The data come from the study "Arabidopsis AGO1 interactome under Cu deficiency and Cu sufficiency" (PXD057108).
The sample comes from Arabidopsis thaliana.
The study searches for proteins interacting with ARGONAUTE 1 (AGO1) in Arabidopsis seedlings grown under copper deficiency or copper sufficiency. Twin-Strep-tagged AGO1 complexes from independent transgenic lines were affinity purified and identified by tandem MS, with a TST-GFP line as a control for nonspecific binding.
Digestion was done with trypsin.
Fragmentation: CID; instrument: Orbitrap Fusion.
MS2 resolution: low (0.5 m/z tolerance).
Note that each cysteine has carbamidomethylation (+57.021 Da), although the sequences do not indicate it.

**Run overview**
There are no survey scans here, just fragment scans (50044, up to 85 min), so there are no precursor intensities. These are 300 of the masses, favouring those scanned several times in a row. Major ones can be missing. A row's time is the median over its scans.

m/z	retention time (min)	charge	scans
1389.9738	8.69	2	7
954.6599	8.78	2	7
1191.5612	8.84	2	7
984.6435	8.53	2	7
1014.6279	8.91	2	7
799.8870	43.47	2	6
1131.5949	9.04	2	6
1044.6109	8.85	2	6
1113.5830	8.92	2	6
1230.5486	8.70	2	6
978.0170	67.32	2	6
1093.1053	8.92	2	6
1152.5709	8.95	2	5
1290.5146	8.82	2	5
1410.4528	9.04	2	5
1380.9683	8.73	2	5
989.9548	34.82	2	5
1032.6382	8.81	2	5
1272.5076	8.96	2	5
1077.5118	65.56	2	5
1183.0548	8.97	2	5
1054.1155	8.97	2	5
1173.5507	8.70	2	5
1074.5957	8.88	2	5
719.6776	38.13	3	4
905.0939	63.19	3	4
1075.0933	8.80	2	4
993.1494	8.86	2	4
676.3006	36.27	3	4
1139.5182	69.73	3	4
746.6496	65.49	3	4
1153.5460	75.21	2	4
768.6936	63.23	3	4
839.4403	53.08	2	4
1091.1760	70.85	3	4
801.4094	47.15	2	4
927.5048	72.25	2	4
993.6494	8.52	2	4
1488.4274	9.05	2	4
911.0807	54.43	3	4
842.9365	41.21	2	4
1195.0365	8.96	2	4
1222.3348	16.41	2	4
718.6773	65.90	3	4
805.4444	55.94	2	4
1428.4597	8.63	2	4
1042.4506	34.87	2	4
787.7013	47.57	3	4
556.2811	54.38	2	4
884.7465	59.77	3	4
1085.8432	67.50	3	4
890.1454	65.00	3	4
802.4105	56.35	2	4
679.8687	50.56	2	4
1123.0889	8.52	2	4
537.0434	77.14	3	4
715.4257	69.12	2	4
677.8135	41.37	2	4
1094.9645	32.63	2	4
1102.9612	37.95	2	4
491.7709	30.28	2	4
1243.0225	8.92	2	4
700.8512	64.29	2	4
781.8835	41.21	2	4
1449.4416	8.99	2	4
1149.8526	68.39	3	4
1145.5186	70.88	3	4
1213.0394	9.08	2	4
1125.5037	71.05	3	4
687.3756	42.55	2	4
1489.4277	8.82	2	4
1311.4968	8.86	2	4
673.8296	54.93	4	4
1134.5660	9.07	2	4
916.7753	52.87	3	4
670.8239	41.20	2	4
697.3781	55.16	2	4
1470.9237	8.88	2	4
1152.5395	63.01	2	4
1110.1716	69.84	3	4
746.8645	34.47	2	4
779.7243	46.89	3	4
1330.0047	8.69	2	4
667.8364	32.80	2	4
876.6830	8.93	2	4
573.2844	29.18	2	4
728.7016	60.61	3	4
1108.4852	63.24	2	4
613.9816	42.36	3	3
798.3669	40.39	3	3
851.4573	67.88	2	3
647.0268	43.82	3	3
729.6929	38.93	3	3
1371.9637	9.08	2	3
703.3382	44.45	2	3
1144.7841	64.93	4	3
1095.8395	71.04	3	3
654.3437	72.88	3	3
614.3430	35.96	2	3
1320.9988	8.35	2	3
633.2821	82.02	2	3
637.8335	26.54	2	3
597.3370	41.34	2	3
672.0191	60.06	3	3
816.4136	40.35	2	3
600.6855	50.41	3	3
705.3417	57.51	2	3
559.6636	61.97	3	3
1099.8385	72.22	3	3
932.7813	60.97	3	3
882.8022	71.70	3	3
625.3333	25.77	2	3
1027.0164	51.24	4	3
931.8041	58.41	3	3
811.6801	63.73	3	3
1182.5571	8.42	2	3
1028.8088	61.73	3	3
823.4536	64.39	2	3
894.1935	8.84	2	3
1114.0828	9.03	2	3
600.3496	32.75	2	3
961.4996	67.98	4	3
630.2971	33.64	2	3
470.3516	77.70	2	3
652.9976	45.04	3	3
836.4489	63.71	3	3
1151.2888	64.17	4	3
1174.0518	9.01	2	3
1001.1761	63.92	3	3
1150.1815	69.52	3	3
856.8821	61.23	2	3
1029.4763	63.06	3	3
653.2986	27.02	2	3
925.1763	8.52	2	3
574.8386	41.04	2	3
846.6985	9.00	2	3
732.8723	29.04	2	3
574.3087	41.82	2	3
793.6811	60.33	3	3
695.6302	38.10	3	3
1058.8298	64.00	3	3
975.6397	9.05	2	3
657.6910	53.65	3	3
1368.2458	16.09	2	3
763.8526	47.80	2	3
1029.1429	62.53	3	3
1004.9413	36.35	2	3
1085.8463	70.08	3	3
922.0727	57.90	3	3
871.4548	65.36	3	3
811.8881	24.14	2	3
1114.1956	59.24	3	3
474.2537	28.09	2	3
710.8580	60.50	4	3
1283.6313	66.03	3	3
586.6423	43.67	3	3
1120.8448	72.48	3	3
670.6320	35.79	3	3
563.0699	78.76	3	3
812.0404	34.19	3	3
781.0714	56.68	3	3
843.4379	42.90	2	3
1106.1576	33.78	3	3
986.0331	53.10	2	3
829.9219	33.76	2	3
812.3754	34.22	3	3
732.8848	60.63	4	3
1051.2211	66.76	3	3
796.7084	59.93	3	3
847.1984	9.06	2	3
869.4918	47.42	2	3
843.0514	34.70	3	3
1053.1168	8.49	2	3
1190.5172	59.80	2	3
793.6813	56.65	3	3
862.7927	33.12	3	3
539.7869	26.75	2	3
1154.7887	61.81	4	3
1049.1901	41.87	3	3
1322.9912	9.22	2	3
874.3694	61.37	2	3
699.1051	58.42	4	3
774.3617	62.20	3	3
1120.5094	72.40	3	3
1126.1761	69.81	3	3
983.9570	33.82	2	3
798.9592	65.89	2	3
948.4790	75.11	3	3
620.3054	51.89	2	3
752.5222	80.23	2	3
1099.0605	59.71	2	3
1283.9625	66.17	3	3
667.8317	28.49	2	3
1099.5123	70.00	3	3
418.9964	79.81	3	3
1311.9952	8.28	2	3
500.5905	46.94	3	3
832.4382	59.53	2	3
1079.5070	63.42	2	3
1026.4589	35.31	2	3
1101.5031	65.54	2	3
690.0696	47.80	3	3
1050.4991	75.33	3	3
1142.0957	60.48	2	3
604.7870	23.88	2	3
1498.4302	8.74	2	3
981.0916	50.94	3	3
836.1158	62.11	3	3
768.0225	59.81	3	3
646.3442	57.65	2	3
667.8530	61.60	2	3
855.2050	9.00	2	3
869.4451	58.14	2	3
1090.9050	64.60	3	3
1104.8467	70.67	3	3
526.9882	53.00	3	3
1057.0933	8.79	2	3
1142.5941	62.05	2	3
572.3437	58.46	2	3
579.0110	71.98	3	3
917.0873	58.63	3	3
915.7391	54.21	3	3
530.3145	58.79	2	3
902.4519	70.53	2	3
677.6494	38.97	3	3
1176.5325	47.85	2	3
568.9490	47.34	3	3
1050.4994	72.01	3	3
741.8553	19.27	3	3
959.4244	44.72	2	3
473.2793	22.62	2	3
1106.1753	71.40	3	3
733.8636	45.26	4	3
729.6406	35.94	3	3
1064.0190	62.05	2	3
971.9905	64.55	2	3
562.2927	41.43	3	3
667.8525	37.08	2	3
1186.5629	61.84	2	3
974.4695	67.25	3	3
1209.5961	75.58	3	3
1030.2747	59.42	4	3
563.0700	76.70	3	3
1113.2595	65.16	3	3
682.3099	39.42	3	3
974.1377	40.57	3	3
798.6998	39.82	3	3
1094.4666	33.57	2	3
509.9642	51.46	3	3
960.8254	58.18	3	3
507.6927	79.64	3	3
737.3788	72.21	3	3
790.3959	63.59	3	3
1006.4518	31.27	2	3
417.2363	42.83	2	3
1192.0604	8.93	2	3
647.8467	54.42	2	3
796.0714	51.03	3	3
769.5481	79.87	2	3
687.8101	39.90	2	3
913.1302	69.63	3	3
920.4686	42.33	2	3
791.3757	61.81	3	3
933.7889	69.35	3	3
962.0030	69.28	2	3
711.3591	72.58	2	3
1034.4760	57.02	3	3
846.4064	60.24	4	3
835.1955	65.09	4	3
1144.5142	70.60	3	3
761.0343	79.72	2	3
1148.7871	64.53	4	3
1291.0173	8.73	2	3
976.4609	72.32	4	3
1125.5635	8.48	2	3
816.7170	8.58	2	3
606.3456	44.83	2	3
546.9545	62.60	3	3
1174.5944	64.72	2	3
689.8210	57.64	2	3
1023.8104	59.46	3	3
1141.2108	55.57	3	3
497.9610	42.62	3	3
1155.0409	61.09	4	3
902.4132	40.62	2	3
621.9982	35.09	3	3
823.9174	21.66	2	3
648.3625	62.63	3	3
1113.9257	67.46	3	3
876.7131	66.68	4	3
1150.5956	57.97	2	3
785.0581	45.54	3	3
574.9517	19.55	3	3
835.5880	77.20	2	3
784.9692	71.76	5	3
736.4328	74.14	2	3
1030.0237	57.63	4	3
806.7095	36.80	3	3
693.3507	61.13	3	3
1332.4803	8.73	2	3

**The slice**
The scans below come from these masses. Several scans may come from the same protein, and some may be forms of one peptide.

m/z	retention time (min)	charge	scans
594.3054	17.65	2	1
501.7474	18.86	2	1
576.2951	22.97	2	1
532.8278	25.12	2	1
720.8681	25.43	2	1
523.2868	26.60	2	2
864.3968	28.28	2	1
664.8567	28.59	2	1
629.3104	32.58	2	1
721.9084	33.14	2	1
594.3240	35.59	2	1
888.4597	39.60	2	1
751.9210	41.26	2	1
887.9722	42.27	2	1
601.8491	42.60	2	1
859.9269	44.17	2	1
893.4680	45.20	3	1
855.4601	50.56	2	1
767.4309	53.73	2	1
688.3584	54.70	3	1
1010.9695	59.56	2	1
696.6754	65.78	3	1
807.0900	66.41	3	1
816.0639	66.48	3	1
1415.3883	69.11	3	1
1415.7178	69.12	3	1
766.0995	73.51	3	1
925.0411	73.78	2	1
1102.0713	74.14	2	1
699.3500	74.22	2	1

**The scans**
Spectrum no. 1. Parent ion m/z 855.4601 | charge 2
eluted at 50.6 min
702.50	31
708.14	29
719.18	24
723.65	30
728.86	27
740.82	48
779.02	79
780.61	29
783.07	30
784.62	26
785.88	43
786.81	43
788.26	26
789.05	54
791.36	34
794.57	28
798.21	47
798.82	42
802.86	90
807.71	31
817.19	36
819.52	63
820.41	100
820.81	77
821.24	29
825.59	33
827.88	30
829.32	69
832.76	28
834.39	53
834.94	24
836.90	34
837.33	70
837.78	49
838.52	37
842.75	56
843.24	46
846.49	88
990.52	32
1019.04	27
Peak labels: 791.36 (b7), 846.49 (parent-18(2+)), 990.52 (y9)
Sequences that fit:
1) HLLDKIADLESEAQK, 0.60

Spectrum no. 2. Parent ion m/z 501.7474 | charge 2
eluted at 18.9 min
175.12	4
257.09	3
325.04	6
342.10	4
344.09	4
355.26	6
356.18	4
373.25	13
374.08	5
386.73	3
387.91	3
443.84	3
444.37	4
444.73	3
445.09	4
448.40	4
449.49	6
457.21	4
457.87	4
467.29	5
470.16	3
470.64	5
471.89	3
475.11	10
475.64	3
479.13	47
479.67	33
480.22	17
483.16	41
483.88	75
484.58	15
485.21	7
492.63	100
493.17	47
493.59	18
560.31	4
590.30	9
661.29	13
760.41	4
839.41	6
Peak labels: 325.04 (b3-17), 342.10 (b3), 457.21 (y4-18), 475.11 (y4), 492.63 (parent-18(2+)), 590.30 (y5), 661.29 (y6), 760.41 (y7), 839.41 (b8-17)
Sequences that fit:
1) QNVADEQAK, 0.99

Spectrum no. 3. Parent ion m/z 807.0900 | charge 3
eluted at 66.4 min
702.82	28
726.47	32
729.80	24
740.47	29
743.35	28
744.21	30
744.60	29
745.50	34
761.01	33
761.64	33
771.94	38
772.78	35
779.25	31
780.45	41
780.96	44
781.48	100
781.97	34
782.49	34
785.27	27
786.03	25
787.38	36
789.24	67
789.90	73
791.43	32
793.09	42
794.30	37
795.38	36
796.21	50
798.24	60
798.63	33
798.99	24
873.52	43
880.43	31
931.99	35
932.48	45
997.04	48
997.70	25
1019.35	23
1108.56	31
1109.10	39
Peak labels: 702.82 (y19(3+)), 729.80 (y14(2+)), 744.60 (y7), 873.52 (y8), 931.99 (y17(2+)), 1108.56 (b21(2+))
Sequences that fit:
1) AGDAIEKLYGTAQDIEGVIRDGK, 0.90

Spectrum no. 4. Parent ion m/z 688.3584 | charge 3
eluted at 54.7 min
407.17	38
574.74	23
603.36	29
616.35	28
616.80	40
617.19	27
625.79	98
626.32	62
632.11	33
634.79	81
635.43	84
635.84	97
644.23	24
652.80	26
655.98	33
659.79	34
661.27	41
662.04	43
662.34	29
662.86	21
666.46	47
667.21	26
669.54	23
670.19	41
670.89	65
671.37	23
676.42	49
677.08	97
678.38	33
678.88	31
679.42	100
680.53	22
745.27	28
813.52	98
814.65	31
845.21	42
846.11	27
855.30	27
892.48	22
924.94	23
Peak labels: 603.36 (y5), 625.79 (b11(2+)), 659.79 (y11(2+)), 745.27 (b7), 813.52 (y7), 814.65 (y7 13C), 845.21 (b15(2+)), 892.48 (b8)
Sequences that fit:
1) RMIGTDAFQETPIVEVTR, 0.90

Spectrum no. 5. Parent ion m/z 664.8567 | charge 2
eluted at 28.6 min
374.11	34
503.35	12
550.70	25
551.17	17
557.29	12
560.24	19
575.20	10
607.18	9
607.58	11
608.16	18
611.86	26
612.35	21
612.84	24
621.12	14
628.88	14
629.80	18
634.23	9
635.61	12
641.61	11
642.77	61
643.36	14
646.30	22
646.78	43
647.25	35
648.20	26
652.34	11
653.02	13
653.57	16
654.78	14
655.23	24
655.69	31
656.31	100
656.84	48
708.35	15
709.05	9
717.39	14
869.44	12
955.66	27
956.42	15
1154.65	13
Peak labels: 374.11 (y3), 503.35 (y4), 557.29 (b5), 656.31 (parent-18(2+)), 656.84 (parent-17(2+)), 869.44 (y7-17), 955.66 (b8), 1154.65 (b10)
Sequences that fit:
1) TNNLNRLEAQR, 0.90

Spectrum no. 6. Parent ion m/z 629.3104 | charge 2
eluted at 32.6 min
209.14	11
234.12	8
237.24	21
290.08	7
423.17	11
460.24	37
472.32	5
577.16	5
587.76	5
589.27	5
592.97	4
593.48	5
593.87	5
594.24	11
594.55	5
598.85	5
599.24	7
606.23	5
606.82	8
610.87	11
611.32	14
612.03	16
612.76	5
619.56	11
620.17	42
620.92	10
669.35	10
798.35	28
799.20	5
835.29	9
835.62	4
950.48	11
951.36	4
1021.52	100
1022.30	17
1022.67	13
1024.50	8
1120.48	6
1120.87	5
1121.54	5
Peak labels: 209.14 (a2), 234.12 (y2), 237.24 (b2), 290.08 (b3-18), 423.17 (b4), 460.24 (y4), 589.27 (y5), 620.17 (parent-18(2+)), 669.35 (b6), 798.35 (b7), 799.20 (b7 13C), 835.29 (y7), 950.48 (y8), 951.36 (y8 13C), 1021.52 (y9), 1024.50 (b9), 1120.48 (y10)
Sequences that fit:
1) HVADFVEPESK, 0.99

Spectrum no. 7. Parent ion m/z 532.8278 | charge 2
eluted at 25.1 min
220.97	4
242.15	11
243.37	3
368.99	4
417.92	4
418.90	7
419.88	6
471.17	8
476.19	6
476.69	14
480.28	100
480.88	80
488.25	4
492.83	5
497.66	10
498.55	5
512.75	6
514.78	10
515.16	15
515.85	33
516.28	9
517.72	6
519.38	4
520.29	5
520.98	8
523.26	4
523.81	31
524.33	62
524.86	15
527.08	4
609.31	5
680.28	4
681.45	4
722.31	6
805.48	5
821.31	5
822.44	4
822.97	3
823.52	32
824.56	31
Peak labels: 242.15 (b2), 476.69 (y8(2+)), 480.28 (y4), 523.81 (parent-18(2+)), 609.31 (y5), 722.31 (y6), 805.48 (y7-18), 821.31 (b7), 823.52 (y7)
Sequences that fit:
1) IKTLEVHPK, 0.99

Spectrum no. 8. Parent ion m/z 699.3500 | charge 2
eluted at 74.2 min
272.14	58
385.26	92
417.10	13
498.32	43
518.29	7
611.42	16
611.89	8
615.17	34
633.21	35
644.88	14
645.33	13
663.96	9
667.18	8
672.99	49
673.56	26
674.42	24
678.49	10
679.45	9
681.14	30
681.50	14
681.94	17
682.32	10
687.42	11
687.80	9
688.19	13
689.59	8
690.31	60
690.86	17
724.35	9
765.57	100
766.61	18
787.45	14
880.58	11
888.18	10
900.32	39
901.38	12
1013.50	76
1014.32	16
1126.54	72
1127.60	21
Peak labels: 417.10 (y3), 518.29 (y4), 615.17 (b5-18), 633.21 (b5), 690.31 (parent-18(2+)), 765.57 (y6), 766.61 (y6 13C)
Sequences that fit:
1) FFPQISCTIER, 0.90

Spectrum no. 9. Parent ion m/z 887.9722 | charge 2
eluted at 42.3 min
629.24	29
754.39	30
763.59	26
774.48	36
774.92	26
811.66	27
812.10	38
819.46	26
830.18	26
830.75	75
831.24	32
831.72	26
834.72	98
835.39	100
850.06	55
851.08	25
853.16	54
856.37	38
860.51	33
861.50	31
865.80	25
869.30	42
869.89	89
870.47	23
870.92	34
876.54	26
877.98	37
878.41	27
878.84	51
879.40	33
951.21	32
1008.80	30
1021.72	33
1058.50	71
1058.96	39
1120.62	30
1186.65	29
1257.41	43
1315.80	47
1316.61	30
Relative to scan 6, this peptide measures about 517.32 Da heavier. The peaks in common include that scan's y7, y9 and y10. Shifted by that mass: that scan's b2 to 754.39 (b6 here), b6 to 1186.65 (b10 here), b7 to 1315.80 (b11 here).
Peak labels: 629.24 (y11(2+)), 754.39 (b6), 774.92 (y13(2+)), 835.39 (y7), 878.84 (parent-18(2+)), 1021.72 (y9), 1120.62 (y10), 1186.65 (b10), 1257.41 (y11), 1315.80 (b11), 1316.61 (b11 13C)
Sequences that fit:
1) LIYKHVADFVEPESK, 0.99

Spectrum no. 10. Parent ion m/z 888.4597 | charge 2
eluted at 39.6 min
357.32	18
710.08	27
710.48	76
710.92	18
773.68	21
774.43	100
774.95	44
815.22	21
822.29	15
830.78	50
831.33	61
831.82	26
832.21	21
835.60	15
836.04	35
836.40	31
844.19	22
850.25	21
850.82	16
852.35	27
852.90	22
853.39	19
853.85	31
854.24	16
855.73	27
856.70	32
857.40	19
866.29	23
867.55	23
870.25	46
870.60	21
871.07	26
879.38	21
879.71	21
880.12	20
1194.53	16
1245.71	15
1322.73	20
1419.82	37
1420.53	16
Peak labels: 357.32 (b3), 710.48 (y12(2+)), 774.43 (y13(2+)), 879.71 (parent-18(2+)), 1322.73 (y11), 1419.82 (y12)
Sequences that fit:
1) MPKPPEDSHLEQIVR, 0.60

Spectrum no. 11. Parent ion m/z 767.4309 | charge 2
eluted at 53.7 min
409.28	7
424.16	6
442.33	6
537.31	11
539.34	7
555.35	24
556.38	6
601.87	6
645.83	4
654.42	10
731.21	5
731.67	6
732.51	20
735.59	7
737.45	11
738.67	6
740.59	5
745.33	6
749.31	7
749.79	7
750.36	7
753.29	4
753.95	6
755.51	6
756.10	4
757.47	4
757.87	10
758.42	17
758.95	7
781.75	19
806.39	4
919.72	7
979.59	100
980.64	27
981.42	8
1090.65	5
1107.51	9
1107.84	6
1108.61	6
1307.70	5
Peak labels: 537.31 (b5-18), 555.35 (b5), 556.38 (b5 13C), 654.42 (y12(2+)), 735.59 (b7-18), 758.42 (parent-18(2+)), 781.75 (y7), 979.59 (y9), 980.64 (y9 13C), 1090.65 (y10-17), 1107.51 (y10), 1307.70 (y12)
Sequences that fit:
1) LLSLQPTSADVVYK, 0.90

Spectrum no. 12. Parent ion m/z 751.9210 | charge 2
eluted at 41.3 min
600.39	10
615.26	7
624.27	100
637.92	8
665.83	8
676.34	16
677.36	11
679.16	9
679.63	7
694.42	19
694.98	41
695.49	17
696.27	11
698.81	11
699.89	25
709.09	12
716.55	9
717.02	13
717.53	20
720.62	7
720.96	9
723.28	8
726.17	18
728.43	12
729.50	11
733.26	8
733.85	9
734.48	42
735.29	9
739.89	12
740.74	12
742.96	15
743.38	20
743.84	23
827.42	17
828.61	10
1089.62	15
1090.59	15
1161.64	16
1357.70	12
Peak labels: 600.39 (y5), 665.83 (y11(2+)), 676.34 (b6), 694.42 (y12(2+)), 728.43 (y6), 742.96 (parent-18(2+)), 827.42 (y7), 828.61 (y7 13C), 1089.62 (y9)
Sequences that fit:
1) DGKLYVVQTRPQV, 0.99

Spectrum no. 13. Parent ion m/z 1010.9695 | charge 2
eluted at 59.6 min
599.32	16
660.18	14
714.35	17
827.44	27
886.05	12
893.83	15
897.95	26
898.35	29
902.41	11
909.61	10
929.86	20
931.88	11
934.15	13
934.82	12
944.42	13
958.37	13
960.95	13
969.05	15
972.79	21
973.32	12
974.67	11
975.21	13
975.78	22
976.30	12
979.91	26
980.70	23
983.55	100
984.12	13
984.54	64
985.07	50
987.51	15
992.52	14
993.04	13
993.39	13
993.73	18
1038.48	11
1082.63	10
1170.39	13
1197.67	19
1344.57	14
Peak labels: 599.32 (y5), 714.35 (y6), 827.44 (y7), 975.78 (y18(2+)), 983.55 (y9), 1038.48 (b10), 1082.63 (y10), 1197.67 (y11), 1344.57 (y12)
Sequences that fit:
1) AYAENGAFDVGVLDSSSYR, 0.99

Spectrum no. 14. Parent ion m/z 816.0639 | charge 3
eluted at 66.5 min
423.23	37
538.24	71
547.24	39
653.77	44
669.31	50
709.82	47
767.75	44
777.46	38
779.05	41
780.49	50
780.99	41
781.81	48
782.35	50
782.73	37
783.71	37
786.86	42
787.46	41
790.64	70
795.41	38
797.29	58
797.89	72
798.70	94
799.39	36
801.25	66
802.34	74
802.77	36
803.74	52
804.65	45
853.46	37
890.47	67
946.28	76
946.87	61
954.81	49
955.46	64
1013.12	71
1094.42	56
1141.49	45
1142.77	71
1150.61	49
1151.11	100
Peak labels: 423.23 (y3), 538.24 (y4), 547.24 (b10(2+)), 653.77 (b12(2+)), 669.31 (y5), 782.35 (y6), 797.29 (b14(2+)), 853.46 (y7), 890.47 (y15(2+)), 954.81 (b17(2+)), 1094.42 (b19(2+)), 1141.49 (y9), 1150.61 (b20(2+))
Sequences that fit:
1) LHNNTSPDDVVICQALMDYIK, 0.99

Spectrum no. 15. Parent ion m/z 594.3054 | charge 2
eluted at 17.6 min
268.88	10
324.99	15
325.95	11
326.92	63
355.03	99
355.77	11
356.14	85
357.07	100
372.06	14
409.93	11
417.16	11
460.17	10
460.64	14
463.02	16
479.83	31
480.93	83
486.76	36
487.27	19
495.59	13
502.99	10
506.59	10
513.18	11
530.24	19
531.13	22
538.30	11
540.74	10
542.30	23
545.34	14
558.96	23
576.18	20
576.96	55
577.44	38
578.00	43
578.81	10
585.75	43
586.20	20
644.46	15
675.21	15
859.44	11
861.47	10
Peak labels: 417.16 (y3), 513.18 (b5), 675.21 (y5), 861.47 (y7)
Sequences that fit:
1) VVQADEENRK, 0.90

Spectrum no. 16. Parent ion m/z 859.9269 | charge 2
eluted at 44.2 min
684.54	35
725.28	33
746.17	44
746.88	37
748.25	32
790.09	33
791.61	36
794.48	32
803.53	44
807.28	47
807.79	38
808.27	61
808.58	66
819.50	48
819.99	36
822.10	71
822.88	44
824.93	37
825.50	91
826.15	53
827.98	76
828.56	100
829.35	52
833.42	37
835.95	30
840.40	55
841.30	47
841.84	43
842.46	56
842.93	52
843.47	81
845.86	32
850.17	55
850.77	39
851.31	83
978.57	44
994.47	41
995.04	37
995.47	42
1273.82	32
Peak labels: 725.28 (b6), 851.31 (parent-18(2+)), 994.47 (y9)
Sequences that fit:
1) M[Oxidation]FDVSEPQVHSIVSK, 0.60

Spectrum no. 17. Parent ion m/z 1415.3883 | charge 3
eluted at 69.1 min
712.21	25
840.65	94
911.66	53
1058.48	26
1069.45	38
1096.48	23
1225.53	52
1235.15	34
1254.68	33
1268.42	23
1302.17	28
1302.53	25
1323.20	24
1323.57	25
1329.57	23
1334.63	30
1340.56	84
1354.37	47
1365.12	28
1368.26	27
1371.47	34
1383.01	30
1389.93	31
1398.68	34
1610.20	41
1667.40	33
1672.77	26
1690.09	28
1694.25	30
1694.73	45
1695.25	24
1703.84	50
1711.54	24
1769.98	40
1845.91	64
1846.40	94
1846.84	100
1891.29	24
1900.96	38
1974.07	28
Peak labels: 840.65 (y8 or b8), 911.66 (y9 or b9), 1365.12 (y26(2+) or b26-18(2+)), 1383.01 (y13), 1610.20 (y30(2+) or b30(2+)), 1667.40 (y31(2+) or b31(2+)), 1891.29 (b36-18(2+))
Sequences that fit:
1) LLSLQPTSADVVYKEVNDSELSSPSSDNLEDAPPSISLVK, 0.60

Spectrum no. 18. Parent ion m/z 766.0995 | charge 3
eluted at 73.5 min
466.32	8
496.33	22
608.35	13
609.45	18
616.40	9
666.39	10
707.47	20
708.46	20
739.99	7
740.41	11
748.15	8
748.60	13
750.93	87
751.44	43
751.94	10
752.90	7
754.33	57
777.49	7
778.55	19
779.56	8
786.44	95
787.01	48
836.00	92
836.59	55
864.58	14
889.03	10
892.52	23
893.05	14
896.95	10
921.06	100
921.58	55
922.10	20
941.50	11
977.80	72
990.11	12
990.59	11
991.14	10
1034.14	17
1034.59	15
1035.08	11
Peak labels: 666.39 (b13(2+)), 750.93 (y13(2+)), 777.49 (y14-18(2+)), 786.44 (y14(2+)), 836.00 (y15(2+)), 892.52 (y16(2+)), 921.06 (y17(2+)), 977.80 (y18(2+)), 990.59 (b10), 1034.14 (y19(2+))
Sequences that fit:
1) QTLLGLVAPPELVEELKSTMK, 0.99

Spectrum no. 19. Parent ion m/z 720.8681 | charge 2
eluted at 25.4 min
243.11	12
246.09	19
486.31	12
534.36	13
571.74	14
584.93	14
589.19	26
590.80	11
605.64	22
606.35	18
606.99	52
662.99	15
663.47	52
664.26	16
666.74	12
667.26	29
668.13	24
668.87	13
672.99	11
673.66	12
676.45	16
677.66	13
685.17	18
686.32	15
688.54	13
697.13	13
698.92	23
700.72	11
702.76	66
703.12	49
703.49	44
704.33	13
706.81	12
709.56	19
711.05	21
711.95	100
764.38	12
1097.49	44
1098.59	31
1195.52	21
Peak labels: 243.11 (b2), 246.09 (y2), 711.95 (parent-18(2+)), 764.38 (y7 or b7), 1097.49 (y10), 1098.59 (y10 13C), 1195.52 (b11)
Sequences that fit:
1) NKTPHVSVCGDVK, 0.99

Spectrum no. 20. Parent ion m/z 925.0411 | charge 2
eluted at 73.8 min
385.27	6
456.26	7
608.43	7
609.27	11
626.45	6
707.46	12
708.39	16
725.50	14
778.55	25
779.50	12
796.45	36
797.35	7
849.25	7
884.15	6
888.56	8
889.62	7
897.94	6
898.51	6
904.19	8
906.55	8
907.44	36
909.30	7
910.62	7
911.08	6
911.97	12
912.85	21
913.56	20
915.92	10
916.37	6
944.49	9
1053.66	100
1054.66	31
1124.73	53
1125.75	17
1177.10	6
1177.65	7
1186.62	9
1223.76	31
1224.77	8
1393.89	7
Peak labels: 456.26 (b4), 608.43 (b6-18), 626.45 (b6), 707.46 (b7-18), 708.39 (b7-17), 725.50 (b7), 778.55 (b8-18), 796.45 (b8), 797.35 (b8 13C), 915.92 (parent-18(2+)), 1053.66 (y9), 1054.66 (y9 13C), 1124.73 (y10), 1125.75 (y10 13C), 1223.76 (y11), 1224.77 (y11 13C), 1393.89 (y13)
Sequences that fit:
1) QTLLGLVAPPELVEELK, 0.90

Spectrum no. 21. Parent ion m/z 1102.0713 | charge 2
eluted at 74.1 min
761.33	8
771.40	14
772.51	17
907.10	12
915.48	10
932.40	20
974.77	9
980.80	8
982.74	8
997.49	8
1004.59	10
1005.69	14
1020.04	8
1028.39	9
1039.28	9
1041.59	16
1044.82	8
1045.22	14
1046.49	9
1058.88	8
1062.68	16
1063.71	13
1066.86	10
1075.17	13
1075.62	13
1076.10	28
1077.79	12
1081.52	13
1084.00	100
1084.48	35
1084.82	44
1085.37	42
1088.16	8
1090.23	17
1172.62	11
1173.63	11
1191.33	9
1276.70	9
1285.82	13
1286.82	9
Peak labels: 761.33 (y6), 932.40 (y8), 1041.59 (b10), 1172.62 (b11), 1276.70 (y11)
Sequences that fit:
1) LNLAALIFANMVGNENTQNR, 0.90

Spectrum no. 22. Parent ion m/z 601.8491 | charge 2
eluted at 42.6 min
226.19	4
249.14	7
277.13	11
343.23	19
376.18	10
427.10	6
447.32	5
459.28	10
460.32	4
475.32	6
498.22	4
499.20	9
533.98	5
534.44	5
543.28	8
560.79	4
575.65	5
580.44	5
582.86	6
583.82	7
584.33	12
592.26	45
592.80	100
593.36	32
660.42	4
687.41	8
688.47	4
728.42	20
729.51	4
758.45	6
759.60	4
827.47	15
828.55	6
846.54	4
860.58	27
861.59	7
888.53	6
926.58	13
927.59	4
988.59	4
Compared with scan 12, the neutral mass is about 300.14 Da lighter. The peaks in common include scan 12's y6 and y7. Moved by the same mass: that scan's b6 to 376.18 (b3 here).
Peak labels: 249.14 (a2), 277.13 (b2), 343.23 (y3), 376.18 (b3), 447.32 (a4), 475.32 (b4), 499.20 (y4), 592.80 (parent-18(2+)), 687.41 (b6-17), 688.47 (b6-17 13C), 728.42 (y6), 729.51 (y6 13C), 827.47 (y7), 828.55 (y7 13C), 860.58 (b7), 861.59 (b7 13C), 926.58 (y8), 927.59 (y8 13C)
Sequences that fit:
1) LYVVQTRPQV, 0.99

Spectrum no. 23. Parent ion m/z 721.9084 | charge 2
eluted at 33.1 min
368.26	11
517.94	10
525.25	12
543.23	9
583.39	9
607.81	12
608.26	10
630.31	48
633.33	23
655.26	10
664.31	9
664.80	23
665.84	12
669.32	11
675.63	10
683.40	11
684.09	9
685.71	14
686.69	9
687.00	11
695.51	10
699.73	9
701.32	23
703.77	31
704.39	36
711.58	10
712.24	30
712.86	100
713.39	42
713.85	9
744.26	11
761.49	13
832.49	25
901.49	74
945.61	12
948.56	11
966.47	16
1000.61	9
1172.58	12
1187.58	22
Peak labels: 368.26 (b3-17), 583.39 (a5), 633.33 (y6), 664.31 (b6-18), 712.86 (parent-18(2+)), 761.49 (y7), 832.49 (y8), 945.61 (y9), 948.56 (b9-18), 966.47 (b9), 1187.58 (y11)
Sequences that fit:
1) VRELLAQGVSQSR, 0.99

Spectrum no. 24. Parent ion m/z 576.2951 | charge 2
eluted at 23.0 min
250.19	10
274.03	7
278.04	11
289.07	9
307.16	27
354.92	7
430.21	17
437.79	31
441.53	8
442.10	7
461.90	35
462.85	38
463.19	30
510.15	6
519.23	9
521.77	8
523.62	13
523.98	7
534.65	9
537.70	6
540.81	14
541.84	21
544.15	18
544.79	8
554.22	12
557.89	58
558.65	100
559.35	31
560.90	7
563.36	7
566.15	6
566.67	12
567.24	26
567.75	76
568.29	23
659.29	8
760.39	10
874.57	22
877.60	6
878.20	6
Peak labels: 250.19 (a2), 278.04 (b2), 437.79 (y7(2+)), 519.23 (y8(2+)), 544.15 (y4), 567.24 (parent-18(2+)), 659.29 (y5), 760.39 (y6), 874.57 (y7)
Sequences that fit:
1) NYNTDKIQR, 0.99

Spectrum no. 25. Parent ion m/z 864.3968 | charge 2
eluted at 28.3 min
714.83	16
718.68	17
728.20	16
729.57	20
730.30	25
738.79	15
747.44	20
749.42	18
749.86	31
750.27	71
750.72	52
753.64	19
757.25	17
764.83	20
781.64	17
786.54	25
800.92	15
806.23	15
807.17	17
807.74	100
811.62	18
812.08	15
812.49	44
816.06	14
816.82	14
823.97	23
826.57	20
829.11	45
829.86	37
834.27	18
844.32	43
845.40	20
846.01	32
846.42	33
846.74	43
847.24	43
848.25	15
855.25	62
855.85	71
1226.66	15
Peak labels: 764.83 (y13(2+)), 834.27 (y7), 855.25 (parent-18(2+)), 1226.66 (y10)
Sequences that fit:
1) QATNSTQYQDTSVER, 0.60

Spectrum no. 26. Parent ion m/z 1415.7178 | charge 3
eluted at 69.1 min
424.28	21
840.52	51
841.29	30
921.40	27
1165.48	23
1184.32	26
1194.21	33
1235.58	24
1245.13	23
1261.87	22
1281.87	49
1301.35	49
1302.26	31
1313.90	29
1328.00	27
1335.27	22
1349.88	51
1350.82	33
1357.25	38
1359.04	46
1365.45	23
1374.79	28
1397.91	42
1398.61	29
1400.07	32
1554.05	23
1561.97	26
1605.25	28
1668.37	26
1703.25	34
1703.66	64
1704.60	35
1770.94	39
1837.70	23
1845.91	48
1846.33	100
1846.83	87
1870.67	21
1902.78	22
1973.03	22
Peak labels: 840.52 (y8 or b8), 1194.21 (y23(2+)), 1301.35 (y25(2+)), 1365.45 (y26(2+) or b26-18(2+)), 1374.79 (b26(2+)), 1703.25 (y32(2+) or b32(2+)), 1846.33 (y35(2+))
Sequences that fit:
1) LLSLQPTSADVVYKEVN[Deamidated]DSELSSPSSDNLEDAPPSISLVK, 0.30
2) LLSLQPTSADVVYKEVNDSELSSPSSDN[Deamidated]LEDAPPSISLVK, 0.15
Positional isomers that this scan does not fully resolve.

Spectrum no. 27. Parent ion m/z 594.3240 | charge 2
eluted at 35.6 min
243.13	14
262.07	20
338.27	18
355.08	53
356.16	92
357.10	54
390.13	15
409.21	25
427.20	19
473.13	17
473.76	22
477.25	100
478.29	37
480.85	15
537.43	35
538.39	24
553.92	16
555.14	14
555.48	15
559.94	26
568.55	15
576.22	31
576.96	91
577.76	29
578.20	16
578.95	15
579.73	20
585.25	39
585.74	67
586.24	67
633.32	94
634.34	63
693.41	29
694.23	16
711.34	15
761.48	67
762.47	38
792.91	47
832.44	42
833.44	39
Compared with scan 23, this peptide measures about 255.17 Da lighter. Recurring here: scan 23's y6, y7 and y8. Shifted by that mass: that scan's b9 to 711.34 (b7 here).
Peak labels: 243.13 (b2), 262.07 (y2), 338.27 (b3-18), 356.16 (b3), 390.13 (y3), 409.21 (b4-18), 427.20 (b4), 477.25 (y4), 478.29 (y4 13C), 576.22 (y5), 585.25 (parent-18(2+)), 633.32 (y6), 693.41 (b7-18), 694.23 (b7-18 13C), 711.34 (b7), 761.48 (y7), 762.47 (y7 13C), 832.44 (y8)
Sequences that fit:
1) ELLAQGVSQSR, 0.99

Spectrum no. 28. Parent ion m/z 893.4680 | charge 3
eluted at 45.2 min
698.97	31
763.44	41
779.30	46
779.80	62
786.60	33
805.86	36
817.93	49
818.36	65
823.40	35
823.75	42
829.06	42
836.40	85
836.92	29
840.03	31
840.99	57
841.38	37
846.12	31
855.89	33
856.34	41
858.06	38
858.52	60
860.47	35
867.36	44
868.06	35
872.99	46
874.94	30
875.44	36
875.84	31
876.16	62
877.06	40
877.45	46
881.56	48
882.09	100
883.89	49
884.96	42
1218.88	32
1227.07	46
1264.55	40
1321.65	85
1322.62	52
Peak labels: 763.44 (y7), 786.60 (b7), 836.92 (b16-17(2+)), 877.45 (y8), 1264.55 (y12), 1321.65 (y13), 1322.62 (y13 13C)
Sequences that fit:
1) LISESKKPVLYVGGGCLNSSDELGR, 0.90

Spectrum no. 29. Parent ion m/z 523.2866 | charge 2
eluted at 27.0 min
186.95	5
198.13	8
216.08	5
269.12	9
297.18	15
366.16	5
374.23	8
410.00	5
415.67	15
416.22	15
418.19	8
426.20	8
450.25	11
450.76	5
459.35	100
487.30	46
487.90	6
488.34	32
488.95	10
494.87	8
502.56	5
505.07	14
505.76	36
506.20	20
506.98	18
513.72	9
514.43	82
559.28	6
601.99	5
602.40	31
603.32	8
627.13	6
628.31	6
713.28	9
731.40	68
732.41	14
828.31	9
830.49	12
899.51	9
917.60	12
Peak labels: 198.13 (b3-18), 216.08 (b3), 297.18 (b4-18), 366.16 (y6(2+)), 374.23 (y3), 415.67 (y7(2+)), 426.20 (b5-18), 450.25 (b9(2+) or y8-18(2+)), 459.35 (y8(2+)), 487.30 (y4), 494.87 (y9(2+)), 514.43 (parent-18(2+)), 559.28 (b6), 602.40 (y5), 603.32 (y5 13C), 731.40 (y6), 732.41 (y6 13C), 828.31 (b8), 830.49 (y7), 899.51 (b9), 917.60 (y8)
Sequences that fit:
1) GASVEDLRAK, 0.99

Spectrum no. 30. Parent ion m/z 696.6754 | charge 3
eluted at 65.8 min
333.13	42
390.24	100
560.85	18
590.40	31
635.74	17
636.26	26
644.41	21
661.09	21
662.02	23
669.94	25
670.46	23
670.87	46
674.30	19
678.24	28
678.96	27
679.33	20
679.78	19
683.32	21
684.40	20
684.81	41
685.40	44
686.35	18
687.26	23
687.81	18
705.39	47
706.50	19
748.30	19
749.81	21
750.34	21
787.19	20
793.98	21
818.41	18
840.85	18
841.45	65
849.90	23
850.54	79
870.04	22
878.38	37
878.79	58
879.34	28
Peak labels: 333.13 (y3), 390.24 (y4), 590.40 (y6), 636.26 (b11(2+)), 670.87 (y12(2+)), 705.39 (y7), 706.50 (y7 13C), 748.30 (b7), 749.81 (b13(2+)), 818.41 (y8), 849.90 (b15(2+)), 878.79 (b16(2+))
Sequences that fit:
1) EHAPSIIFMDEIDSIGSAR, 0.90

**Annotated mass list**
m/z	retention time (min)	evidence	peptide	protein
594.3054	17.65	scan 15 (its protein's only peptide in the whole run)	VVQADEENRK	hypothetical protein (A0A7G2ES73) (rests on one peptide)
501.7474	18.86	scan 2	QNVADEQAK	TWD40-1
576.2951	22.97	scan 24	NYNTDKIQR	GWD1
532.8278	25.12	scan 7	IKTLEVHPK	TWD40-1
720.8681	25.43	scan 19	NKTPHVSVCGDVK	ALS
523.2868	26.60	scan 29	GASVEDLRAK	GWD1
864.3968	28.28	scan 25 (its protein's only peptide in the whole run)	QATNSTQYQDTSVER (uncertain)	hypothetical protein (A0A7G2F231), if the peptide is right (rests on one peptide)
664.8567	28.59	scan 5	TNNLNRLEAQR	RPT6A
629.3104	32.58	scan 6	HVADFVEPESK	GWD1
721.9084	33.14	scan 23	VRELLAQGVSQSR	TIF3C1
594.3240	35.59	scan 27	ELLAQGVSQSR	TIF3C1
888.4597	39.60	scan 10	MPKPPEDSHLEQIVR (uncertain)	ALS, if the peptide is right
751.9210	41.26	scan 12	DGKLYVVQTRPQV	GWD1
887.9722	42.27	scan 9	LIYKHVADFVEPESK	GWD1
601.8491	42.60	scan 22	LYVVQTRPQV	GWD1
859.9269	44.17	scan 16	M[Oxidation]FDVSEPQVHSIVSK (uncertain)	TIF3C1, if the peptide is right
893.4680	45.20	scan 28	LISESKKPVLYVGGGCLNSSDELGR	ALS
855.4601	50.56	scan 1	HLLDKIADLESEAQK (uncertain)	GWD1, if the peptide is right
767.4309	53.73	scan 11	LLSLQPTSADVVYK	GWD1
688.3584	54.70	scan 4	RMIGTDAFQETPIVEVTR	ALS
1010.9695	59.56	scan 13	AYAENGAFDVGVLDSSSYR	PKP3
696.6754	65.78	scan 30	EHAPSIIFMDEIDSIGSAR	RPT6A (or a close relative)
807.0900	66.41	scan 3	AGDAIEKLYGTAQDIEGVIRDGK	GWD1
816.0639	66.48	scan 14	LHNNTSPDDVVICQALMDYIK	GWD1
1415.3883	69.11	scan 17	LLSLQPTSADVVYKEVNDSELSSPSSDNLEDAPPSISLVK (uncertain)	GWD1, if the peptide is right
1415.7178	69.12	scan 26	LLSLQPTSADVVYKEVN[Deamidated]DSELSSPSSDNLEDAPPSISLVK (only a guess)	GWD1, if the peptide is right
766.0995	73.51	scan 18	QTLLGLVAPPELVEELKSTMK	GWD1
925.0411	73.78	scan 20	QTLLGLVAPPELVEELK	GWD1
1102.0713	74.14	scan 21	LNLAALIFANMVGNENTQNR	TWD40-1
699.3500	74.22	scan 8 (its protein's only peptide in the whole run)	FFPQISCTIER	ADP-ribosyl cyclase/cyclic ADP-ribose hydrolase (A0A346XQF6) (rests on one peptide)

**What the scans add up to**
- Scans 2, 7 and 21: 3 peptides of Transducin/WD40 repeat-like superfamily protein (TWD40-1, F4J0P2). These scans cover residues 319-347 and 1115-1123 of its 1614 residues.
- Scans 3, 6, 9, 11, 12, 14, 18, 20, 22, 24 and 29: 11 peptides of Alpha-glucan water dikinase 1, chloroplastic (GWD1, Q9SAC6). These scans cover residues 255-264, 300-308, 316-330, 631-651, 1035-1048, 1160-1180 and 1367-1399 of its 1399 residues. Scans 1, 17 and 26 may belong here too.
- Scans 4, 19 and 28: 3 peptides of Acetolactate synthase, chloroplastic (ALS, P17597). These scans cover residues 199-216, 295-319 and 404-416 of its 670 residues. Scan 10 may belong here too.
- Scans 5 and 30: 2 peptides of 26S proteasome regulatory subunit 8 homolog A (RPT6A, Q9C5U3). These scans cover residues 51-61 and 252-270 of its 419 residues. 1 of the peptides could also come from a close relative.
- Scans 23 and 27: 2 peptides of Eukaryotic translation initiation factor 3 subunit C (TIF3C1, O49160). These scans cover residues 573-585 of its 900 residues. Scan 16 may belong here too.